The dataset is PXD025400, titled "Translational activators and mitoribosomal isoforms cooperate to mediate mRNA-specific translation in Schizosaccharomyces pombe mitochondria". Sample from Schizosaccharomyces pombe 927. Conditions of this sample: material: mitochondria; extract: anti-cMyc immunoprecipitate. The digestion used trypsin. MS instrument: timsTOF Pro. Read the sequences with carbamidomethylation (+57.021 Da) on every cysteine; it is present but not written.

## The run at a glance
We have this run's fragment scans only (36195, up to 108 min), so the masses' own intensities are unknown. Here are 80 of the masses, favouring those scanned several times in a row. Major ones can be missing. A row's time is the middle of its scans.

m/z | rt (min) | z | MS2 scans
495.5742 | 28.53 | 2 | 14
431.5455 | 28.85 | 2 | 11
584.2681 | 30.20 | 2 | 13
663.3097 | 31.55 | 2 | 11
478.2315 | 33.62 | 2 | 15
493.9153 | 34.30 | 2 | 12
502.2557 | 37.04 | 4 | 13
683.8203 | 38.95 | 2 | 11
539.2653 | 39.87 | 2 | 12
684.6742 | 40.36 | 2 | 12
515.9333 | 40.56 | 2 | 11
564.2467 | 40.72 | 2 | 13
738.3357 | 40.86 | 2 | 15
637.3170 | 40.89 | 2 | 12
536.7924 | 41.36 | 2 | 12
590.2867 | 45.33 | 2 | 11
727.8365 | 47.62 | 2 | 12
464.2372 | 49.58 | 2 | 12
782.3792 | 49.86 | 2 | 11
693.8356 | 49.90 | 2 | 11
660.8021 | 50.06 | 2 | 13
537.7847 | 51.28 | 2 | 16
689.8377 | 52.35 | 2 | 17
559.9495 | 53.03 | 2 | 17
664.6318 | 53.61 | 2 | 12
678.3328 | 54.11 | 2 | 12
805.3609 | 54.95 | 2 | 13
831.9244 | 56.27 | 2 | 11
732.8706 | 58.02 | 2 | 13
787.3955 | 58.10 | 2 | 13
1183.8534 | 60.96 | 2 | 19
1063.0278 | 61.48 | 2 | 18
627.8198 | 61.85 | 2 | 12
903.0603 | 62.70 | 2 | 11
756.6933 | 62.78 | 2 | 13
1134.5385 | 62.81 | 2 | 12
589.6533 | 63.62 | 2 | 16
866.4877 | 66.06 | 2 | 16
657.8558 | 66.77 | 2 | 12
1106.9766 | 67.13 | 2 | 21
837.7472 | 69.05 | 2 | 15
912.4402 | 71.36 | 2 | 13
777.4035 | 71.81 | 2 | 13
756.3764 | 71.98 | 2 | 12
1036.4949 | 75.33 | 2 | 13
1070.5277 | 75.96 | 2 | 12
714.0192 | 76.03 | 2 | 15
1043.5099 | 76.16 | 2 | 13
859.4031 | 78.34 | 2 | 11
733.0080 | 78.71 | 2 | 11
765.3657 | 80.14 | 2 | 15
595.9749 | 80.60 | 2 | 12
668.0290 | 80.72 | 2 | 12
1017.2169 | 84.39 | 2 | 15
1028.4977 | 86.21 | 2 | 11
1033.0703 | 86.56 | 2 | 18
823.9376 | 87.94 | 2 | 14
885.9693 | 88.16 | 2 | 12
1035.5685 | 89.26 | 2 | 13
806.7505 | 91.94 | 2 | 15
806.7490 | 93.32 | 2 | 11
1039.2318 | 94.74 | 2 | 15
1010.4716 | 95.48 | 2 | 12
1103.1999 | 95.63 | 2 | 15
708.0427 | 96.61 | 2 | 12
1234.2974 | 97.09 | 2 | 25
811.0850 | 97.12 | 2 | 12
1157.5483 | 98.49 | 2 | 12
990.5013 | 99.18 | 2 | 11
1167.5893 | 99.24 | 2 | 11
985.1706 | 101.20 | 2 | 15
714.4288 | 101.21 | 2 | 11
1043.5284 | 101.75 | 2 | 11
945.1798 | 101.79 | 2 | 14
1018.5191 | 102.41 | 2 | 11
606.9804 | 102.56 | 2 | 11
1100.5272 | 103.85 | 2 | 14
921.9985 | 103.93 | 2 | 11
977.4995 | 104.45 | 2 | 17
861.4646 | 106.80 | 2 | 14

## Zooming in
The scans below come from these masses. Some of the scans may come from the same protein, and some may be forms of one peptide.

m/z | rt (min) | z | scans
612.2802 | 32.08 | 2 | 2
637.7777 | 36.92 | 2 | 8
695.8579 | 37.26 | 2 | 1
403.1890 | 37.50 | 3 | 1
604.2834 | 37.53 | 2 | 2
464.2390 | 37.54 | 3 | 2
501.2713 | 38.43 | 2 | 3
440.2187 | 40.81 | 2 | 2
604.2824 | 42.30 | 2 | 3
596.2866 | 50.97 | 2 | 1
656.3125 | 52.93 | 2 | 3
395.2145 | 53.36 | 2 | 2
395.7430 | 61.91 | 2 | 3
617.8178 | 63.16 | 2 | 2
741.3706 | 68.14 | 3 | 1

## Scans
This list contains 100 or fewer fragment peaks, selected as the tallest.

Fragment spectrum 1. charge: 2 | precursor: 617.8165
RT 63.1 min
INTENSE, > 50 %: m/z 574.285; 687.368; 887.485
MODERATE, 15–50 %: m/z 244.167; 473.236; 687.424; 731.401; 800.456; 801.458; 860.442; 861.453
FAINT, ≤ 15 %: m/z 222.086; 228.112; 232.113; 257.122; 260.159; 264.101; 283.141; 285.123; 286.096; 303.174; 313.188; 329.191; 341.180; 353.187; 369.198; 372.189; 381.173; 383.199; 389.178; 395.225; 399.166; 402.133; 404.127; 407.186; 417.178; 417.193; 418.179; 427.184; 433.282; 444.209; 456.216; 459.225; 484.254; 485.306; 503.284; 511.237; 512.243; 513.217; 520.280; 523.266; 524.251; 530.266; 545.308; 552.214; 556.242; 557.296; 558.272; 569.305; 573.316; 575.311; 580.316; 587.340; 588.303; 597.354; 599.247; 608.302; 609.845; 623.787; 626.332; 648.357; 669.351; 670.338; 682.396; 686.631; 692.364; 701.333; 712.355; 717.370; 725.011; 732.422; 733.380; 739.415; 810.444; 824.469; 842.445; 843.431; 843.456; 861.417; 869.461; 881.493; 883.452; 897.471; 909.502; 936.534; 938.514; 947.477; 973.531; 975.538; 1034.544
Interpretation: EAFSLITNDPK [99%]
Peaks accounted for:
244.17	y2
341.18	y3-H2O
417.18	b4-H2O
444.21	ITND internal
456.22	y4-NH3
473.24	y4
530.27	b5-H2O
574.29	y5
669.35	y6-H2O
670.34	y6-NH3
687.37	y6
800.46	y7
887.49	y8
1034.54	y9

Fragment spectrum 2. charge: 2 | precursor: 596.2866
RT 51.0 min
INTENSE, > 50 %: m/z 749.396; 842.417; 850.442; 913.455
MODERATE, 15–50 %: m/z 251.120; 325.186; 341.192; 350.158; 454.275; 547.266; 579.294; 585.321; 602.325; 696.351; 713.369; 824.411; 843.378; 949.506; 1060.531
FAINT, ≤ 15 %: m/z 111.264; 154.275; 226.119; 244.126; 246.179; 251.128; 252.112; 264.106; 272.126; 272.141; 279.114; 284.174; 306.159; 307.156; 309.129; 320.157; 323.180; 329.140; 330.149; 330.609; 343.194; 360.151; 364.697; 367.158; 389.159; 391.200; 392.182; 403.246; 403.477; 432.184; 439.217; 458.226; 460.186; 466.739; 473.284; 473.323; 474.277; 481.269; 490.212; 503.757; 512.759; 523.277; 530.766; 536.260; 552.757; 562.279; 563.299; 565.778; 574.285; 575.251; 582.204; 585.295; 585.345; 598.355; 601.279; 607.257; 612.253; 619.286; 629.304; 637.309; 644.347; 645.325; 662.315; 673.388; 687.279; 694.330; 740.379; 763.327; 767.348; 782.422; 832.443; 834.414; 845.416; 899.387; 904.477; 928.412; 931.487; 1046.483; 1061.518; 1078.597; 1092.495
Interpretation: MFAEQMIGHK [99%]
Peaks accounted for:
251.12	a2
279.11	b2
284.17	y2
341.19	y3
350.16	b3
454.28	y4
460.19	AEQM internal
530.77	y9 2+
585.32	y5
607.26	b5
696.35	y6-NH3
713.37	y6
824.41	y7-H2O
842.42	y7
913.46	y8
1060.53	y9

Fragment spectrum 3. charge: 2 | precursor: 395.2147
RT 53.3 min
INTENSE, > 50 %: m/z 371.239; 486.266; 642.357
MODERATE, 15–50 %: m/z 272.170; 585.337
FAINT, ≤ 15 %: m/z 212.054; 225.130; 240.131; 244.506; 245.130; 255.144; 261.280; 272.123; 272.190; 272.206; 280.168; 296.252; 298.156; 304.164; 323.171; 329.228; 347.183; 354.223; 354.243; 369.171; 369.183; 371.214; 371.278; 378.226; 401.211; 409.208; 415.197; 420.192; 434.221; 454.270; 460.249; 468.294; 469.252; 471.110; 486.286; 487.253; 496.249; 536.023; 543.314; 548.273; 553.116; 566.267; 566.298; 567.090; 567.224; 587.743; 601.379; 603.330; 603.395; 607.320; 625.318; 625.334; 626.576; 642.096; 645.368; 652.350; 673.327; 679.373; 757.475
Interpretation: FGVDVPR [99%]
Peaks accounted for:
255.14	y2-NH3
272.12	GVD internal
272.17	y2
304.16	b3
371.24	y3
486.27	y4
585.34	y5
625.33	y6-NH3
642.36	y6

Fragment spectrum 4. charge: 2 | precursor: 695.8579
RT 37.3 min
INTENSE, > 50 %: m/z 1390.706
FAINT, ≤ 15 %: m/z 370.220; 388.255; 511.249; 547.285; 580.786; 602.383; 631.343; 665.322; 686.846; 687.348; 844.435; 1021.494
Interpretation: GGVRPVYDATEAR [60%]
Peaks accounted for:
370.22	b4
511.25	y9 2+
547.29	y5
580.79	y10-NH3 2+
686.85	prec-H2O 2+
687.35	prec-NH3 2+
844.44	b8
1021.49	y9
1390.71	prec

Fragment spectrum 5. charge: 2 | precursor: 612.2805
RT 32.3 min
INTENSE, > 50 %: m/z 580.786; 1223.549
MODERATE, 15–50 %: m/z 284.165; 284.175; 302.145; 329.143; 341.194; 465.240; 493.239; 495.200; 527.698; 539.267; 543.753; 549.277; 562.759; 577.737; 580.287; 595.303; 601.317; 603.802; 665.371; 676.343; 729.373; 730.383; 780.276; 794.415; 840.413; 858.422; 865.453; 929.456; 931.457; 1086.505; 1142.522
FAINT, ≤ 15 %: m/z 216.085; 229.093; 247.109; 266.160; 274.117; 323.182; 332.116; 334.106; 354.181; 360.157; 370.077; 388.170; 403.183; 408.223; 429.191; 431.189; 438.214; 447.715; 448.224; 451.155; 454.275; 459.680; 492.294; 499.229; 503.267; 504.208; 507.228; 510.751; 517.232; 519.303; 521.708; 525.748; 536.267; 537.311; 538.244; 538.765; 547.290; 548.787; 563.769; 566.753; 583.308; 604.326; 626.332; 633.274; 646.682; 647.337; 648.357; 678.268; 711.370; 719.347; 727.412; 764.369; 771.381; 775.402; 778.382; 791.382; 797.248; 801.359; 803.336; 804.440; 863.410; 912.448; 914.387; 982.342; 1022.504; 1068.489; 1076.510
Relative to scan 2, the neutral mass is about 31.99 Da heavier. Shared peaks include that scan's y2, y3 and y4.
Interpretation: M[Oxidation]FAEQM[Oxidation]IGHK [90%]
Peaks accounted for:
266.16	y2-H2O
284.18	y2
323.18	y3-H2O
341.19	y3
454.28	y4
495.20	b4
538.77	y9 2+
580.29	prec-CH4SO 2+
601.32	y5
665.37	y6-CH4SO
729.37	y6
794.42	y7-CH4SO
840.41	y7-H2O
858.42	y7
865.45	y8-CH4SO
929.46	y8
1076.51	y9

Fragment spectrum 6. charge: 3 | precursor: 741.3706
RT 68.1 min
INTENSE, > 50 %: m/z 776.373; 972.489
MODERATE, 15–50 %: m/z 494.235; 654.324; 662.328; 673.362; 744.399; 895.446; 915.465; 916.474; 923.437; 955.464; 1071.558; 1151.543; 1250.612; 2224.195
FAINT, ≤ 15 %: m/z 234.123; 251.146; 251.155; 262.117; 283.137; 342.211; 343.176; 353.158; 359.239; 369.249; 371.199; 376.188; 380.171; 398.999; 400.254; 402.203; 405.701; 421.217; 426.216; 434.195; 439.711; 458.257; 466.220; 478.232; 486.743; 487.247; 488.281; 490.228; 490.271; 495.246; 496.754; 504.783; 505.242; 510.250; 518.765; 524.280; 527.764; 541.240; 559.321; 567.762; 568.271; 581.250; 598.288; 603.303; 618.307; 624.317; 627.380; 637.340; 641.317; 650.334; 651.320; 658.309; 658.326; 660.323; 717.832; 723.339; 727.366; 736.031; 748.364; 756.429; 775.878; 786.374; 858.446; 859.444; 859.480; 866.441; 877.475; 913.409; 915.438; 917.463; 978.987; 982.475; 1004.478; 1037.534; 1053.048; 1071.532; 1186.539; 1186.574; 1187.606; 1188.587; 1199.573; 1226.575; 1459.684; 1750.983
Interpretation: LHGGEPANFLDVGGNANAEAIR [99%]
Peaks accounted for:
234.12	NF-CO internal
251.15	b2
262.12	NF internal
342.21	y3-NH3
359.24	y3
376.19	FLD internal
380.17	b8-NH3 2+
421.22	y8-NH3 2+
478.23	y10-NH3 2+
486.74	y10 2+
488.28	y4
490.23	NFLD internal
494.24	b5
510.25	b10-NH3 2+
518.77	b10 2+
527.76	y11-NH3 2+
559.32	y5
567.76	b11-NH3 2+
650.33	y13 2+
654.32	b13 2+
662.33	b7
673.36	y6
727.37	y7-NH3
744.40	y7
776.37	b8
858.45	y8
895.45	a9
915.47	y9
916.47	y9 M+1
923.44	b9
955.46	y10-NH3
972.49	y10
1071.56	y11
1151.54	b11
1186.57	y12
1250.61	b12

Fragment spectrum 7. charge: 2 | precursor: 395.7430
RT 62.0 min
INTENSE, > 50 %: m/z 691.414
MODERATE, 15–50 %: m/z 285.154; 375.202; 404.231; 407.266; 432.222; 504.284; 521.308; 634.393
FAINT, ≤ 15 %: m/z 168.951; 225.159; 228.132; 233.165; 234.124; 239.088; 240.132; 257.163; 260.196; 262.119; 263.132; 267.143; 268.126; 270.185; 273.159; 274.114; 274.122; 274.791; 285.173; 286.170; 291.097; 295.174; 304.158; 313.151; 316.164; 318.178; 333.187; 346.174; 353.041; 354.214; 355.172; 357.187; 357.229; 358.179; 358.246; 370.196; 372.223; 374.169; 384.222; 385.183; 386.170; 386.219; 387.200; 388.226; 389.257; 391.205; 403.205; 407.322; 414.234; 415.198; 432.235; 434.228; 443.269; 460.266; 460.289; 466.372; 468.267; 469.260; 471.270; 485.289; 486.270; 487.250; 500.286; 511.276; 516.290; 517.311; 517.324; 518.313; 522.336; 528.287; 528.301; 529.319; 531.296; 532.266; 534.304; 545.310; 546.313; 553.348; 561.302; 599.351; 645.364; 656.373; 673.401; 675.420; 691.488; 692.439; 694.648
Interpretation: VGLNFIK [99%]
Peaks accounted for:
260.20	y2
270.19	b3
285.15	GLN internal
375.20	LNF internal
384.22	b4
389.26	y3-H2O
407.27	y3
432.22	GLNF internal
504.28	y4-NH3
521.31	y4
531.30	b5
634.39	y5
691.41	y6

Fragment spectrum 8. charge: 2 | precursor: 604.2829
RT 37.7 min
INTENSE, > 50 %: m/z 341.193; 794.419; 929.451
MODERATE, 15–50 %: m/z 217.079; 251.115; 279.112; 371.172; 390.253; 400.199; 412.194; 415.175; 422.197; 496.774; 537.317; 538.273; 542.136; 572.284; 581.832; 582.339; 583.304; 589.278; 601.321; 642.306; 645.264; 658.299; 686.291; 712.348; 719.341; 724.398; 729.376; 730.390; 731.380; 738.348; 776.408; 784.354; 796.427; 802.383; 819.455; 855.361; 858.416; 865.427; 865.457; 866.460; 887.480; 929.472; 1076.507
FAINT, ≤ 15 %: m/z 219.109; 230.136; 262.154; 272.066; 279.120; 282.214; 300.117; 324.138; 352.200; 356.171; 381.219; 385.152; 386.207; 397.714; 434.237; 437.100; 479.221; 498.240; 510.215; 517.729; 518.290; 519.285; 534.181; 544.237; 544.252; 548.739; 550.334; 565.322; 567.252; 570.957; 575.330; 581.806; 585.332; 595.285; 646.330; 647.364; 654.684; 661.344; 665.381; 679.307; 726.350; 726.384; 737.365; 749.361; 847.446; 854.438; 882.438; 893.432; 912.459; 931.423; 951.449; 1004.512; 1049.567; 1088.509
Against scan 5, the neutral mass is about 16.00 Da lighter. Shared peaks include scan 5's y3, y5, y6, y7, y8 and y9.
Interpretation: MFAEQM[Oxidation]IGHK [99%]
Peaks accounted for:
279.12	b2
341.19	y3
537.32	y5-CH4SO
572.28	prec-CH4SO 2+
595.29	prec-H2O 2+
601.32	y5
712.35	y6-NH3
729.38	y6
794.42	y7-CH4SO
858.42	y7
865.46	y8-CH4SO
929.45	y8
1076.51	y9

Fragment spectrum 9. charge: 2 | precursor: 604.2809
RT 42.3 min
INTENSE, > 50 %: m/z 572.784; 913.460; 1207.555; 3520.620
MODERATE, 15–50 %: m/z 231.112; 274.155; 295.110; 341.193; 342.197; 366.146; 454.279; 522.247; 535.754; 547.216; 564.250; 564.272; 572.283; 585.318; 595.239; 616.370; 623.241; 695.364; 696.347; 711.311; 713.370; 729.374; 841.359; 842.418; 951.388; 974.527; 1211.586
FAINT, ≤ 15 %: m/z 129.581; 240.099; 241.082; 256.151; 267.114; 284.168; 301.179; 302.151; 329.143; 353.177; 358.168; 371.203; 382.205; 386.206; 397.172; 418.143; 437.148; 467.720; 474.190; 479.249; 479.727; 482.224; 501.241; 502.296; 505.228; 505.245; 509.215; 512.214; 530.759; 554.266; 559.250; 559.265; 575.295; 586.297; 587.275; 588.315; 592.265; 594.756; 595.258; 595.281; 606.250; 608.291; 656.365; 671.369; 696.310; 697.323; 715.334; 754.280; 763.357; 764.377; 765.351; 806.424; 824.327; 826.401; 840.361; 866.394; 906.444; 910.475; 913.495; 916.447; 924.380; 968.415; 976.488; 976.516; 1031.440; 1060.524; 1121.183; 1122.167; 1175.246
Against scan 5, the neutral mass is about 16.00 Da lighter. Shared peaks include that scan's y2, y3 and y4. Shifted by that mass: that scan's y5 to 585.32, y6 to 713.37, y7 to 842.42, y8 to 913.46, y9 to 1060.52.
Interpretation: M[Oxidation]FAEQMIGHK [99%]
Peaks accounted for:
231.11	b2-CH4SO
267.11	a2
284.17	y2
295.11	b2
302.15	b3-CH4SO
329.14	AEQ internal
341.19	y3
366.15	b3
454.28	y4
522.25	y9-NH3 2+
530.76	y9 2+
559.25	b5-CH4SO
572.28	prec-CH4SO 2+
585.32	y5
595.28	prec-H2O 2+
623.24	b5
696.35	y6-NH3
713.37	y6
754.28	b6
842.42	y7
913.46	y8
924.38	b8
1060.52	y9
1207.56	prec

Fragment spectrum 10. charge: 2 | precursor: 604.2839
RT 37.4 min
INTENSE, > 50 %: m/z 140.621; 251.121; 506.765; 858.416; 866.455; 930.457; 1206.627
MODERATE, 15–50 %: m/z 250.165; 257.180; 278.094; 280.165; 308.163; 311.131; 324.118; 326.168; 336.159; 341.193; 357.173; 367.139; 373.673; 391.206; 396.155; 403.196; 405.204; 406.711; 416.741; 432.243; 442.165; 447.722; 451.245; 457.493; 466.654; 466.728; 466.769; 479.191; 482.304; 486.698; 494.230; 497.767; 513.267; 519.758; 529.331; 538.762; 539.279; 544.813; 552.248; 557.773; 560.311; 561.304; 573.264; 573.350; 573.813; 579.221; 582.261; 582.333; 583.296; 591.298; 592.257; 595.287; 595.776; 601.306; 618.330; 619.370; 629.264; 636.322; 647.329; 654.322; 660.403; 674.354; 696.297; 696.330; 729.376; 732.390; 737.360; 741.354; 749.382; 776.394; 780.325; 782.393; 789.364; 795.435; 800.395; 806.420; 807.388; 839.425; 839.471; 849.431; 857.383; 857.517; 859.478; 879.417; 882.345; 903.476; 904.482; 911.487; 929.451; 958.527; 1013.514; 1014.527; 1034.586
The same precursor as scan 8 and at about the same time. Shared peaks include that scan's y3, y5, y6, y7 and y8.
Interpretation: MFAEQM[Oxidation]IGHK [90%]
Peaks accounted for:
251.12	a2
341.19	y3
479.19	b4
506.77	y9-CH4SO 2+
538.76	y9 2+
595.29	prec-H2O 2+
595.78	prec-NH3 2+
601.31	y5
729.38	y6
858.42	y7
929.45	y8

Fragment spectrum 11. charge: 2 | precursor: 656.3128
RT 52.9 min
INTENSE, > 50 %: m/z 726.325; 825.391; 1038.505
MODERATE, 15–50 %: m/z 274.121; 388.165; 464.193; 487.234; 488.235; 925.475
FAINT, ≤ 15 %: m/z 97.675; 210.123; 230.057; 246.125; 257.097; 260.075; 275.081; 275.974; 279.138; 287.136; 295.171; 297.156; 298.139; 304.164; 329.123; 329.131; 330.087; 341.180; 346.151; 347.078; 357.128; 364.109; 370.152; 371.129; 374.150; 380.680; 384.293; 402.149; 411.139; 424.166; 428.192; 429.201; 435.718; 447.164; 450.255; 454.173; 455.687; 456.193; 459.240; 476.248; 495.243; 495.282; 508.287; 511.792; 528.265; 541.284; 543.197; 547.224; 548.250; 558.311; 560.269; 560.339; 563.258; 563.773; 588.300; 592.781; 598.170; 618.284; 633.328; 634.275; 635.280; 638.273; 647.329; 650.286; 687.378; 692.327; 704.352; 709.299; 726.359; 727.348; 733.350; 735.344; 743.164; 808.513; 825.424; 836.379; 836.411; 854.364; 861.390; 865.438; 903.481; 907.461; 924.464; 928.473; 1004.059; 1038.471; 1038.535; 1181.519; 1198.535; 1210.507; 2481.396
Interpretation: ICNVVYVCER [99%]
Peaks accounted for:
246.13	a2
274.12	b2
275.08	CN internal
287.14	y2-NH3
304.16	y2
370.15	b3-H2O
374.15	CNV internal
388.17	b3
447.16	y3-NH3
459.24	a4
464.19	y3
476.25	NVVY internal
487.23	b4
563.26	y4
709.30	y5-NH3
726.33	y5
825.39	y6
924.46	y7
1038.51	y8
1181.52	y9-NH3
1198.54	y9

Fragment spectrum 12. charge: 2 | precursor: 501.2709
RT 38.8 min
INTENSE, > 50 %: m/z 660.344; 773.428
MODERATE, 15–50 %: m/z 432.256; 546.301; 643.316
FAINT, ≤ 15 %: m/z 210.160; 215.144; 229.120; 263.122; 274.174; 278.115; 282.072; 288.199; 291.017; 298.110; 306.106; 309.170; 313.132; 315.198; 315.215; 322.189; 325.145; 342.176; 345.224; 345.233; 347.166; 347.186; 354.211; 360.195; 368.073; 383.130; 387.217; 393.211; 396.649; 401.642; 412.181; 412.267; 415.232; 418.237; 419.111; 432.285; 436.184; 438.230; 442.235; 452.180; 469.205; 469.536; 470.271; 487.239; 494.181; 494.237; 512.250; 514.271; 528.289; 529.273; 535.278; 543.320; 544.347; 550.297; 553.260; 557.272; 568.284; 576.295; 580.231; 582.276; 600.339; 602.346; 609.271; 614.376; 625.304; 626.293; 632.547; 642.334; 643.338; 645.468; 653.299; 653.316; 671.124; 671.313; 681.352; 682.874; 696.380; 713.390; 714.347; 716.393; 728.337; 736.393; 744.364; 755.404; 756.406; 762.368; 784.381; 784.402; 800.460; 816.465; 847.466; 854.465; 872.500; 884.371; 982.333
Interpretation: EVINNSGLR [99%]
Peaks accounted for:
229.12	b2
288.20	y2
342.18	INN internal
345.22	y3
387.22	y7 2+
415.23	y4-NH3
432.26	y4
438.23	b4-H2O
528.29	y5-H2O
529.27	y5-NH3
546.30	y5
553.26	b5-NH3
642.33	y6-H2O
643.32	y6-NH3
660.34	y6
714.35	b7
755.40	y7-H2O
756.41	y7-NH3
773.43	y7
872.50	y8

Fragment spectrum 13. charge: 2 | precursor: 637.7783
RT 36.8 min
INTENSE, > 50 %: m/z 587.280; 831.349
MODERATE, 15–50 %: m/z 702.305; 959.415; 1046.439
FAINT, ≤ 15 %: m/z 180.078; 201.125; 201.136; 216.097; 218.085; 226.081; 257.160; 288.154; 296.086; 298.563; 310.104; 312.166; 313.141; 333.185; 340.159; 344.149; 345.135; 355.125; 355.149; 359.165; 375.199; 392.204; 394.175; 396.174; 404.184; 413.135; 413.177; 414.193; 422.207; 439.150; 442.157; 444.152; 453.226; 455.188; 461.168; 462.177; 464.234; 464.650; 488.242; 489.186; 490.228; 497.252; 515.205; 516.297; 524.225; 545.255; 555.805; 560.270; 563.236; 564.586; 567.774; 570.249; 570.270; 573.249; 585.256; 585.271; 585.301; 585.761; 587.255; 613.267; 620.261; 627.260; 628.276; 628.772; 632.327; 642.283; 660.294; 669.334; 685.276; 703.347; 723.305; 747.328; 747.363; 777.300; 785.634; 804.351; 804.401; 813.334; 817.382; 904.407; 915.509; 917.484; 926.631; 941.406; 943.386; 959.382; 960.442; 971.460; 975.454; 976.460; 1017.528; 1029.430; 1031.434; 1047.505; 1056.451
Interpretation: DISQEDPDEAR [99%]
Peaks accounted for:
201.13	a2
216.10	SQ internal
288.15	a3
375.20	y3
490.23	y4
515.21	y9-NH3 2+
545.26	a5
570.25	y5-NH3
573.25	b5
587.28	y5
628.77	prec-H2O 2+
685.28	y6-NH3
702.31	y6
813.33	y7-H2O
831.35	y7
941.41	y8-H2O
959.42	y8
1046.44	y9

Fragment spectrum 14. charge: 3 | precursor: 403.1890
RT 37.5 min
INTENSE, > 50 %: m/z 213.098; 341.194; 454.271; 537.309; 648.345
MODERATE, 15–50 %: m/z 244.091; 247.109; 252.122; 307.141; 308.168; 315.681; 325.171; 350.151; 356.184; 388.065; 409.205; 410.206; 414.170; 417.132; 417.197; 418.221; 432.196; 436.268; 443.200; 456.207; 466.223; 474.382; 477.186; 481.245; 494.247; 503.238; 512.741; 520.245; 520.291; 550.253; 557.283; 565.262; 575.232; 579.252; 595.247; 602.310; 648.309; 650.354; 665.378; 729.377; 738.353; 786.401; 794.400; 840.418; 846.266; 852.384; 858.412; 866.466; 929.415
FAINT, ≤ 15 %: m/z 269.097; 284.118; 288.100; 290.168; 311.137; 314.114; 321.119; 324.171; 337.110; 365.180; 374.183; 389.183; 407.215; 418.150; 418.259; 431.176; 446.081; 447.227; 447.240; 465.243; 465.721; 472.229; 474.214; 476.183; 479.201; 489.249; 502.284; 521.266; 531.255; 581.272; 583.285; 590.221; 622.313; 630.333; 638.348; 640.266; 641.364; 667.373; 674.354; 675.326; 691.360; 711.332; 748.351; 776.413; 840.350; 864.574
Same neutral mass as scan 8, at another charge and at about the same time. Recurring here: that scan's y3, y6 and y7.
Interpretation: MFAEQM[Oxidation]IGHK [85%]
Peaks accounted for:
324.17	y3-NH3
341.19	y3
350.15	b3
436.27	y4-H2O
454.27	y4
479.20	b4
590.22	b5-NH3
729.38	y6
840.42	y7-H2O
858.41	y7

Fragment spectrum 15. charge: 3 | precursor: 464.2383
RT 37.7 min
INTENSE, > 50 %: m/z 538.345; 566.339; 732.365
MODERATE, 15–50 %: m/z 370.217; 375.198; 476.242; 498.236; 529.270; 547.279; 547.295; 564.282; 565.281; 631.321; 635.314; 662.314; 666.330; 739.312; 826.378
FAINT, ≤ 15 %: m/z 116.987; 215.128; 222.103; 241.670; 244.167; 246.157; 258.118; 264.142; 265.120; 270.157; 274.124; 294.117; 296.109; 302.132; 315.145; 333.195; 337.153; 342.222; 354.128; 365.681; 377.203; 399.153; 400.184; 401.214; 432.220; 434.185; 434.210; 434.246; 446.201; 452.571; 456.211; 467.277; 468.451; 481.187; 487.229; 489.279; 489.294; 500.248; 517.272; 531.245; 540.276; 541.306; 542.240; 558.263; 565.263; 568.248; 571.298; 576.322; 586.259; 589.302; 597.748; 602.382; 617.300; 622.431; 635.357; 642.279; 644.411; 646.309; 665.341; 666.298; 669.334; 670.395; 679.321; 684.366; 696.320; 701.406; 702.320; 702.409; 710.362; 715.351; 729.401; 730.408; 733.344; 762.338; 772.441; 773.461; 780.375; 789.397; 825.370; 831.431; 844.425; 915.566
Interpretation: GGVRPVYDATEAR [99%]
Peaks accounted for:
246.16	y2
302.13	ATE internal
342.22	a4
370.22	b4
375.20	y3
467.28	b5
476.24	y4
500.25	b10-NH3 2+
529.27	y5-H2O
538.35	a6
547.28	y5
564.28	b11-H2O 2+
566.34	b6
589.30	y10 2+
662.31	y6
701.41	a7
729.40	b7
825.37	y7
844.43	b8

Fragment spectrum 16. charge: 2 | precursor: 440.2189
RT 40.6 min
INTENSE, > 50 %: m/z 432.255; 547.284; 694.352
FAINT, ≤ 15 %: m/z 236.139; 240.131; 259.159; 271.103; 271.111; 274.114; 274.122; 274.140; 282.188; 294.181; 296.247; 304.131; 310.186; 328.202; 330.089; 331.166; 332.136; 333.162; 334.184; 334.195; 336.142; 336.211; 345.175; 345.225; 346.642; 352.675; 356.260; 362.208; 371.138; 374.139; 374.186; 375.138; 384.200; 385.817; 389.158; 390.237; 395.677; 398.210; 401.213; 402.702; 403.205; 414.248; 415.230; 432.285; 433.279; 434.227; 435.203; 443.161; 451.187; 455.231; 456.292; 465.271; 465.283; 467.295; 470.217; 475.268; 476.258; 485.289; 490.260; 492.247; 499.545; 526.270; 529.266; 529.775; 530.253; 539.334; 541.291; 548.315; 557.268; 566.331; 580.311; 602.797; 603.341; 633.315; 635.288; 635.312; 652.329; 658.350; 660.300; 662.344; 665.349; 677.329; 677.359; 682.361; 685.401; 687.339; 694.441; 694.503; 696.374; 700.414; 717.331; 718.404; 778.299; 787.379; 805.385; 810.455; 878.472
Interpretation: GQFDSGLR [99%]
Peaks accounted for:
274.14	y5 2+
328.20	y3-NH3
333.16	b3
345.23	y3
402.70	y7-H2O 2+
414.25	y4-H2O
415.23	y4-NH3
432.26	y4
529.27	y5-H2O
530.25	y5-NH3
547.28	y5
677.33	y6-NH3
694.35	y6
805.39	y7-NH3

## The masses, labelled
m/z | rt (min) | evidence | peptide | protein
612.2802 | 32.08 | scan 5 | M[Oxidation]FAEQM[Oxidation]IGHK | SPCC1620.08
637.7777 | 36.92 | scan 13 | DISQEDPDEAR | SPCC1620.08
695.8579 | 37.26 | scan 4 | GGVRPVYDATEAR (uncertain) | SPCC1620.08, if the peptide is right
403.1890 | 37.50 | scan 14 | MFAEQM[Oxidation]IGHK | SPCC1620.08
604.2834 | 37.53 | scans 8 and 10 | MFAEQM[Oxidation]IGHK | SPCC1620.08
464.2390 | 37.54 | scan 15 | GGVRPVYDATEAR | SPCC1620.08
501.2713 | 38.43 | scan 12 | EVINNSGLR | SPCC1620.08
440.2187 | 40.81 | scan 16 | GQFDSGLR | SPCC1620.08
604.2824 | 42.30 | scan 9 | M[Oxidation]FAEQMIGHK | SPCC1620.08
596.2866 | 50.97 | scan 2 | MFAEQMIGHK | SPCC1620.08
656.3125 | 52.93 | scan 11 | ICNVVYVCER | SPCC1620.08
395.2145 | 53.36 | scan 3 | FGVDVPR | SPCC1620.08
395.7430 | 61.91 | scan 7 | VGLNFIK | SPCC1620.08
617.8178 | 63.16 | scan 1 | EAFSLITNDPK | SPCC1620.08
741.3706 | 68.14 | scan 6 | LHGGEPANFLDVGGNANAEAIR | SPCC1620.08

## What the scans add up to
- Scans 1, 2, 3, 5, 6, 7, 8, 9, 10, 11, 12, 13, 14, 15 and 16: 10 peptides of Succinate--CoA ligase [ADP-forming] subunit beta, mitochondrial (SPCC1620.08, O94415). These scans cover residues 37-43, 79-109, 121-130, 263-273, 277-283, 307-339 and 388-396 of its 433 residues. Scan 4 may belong here too.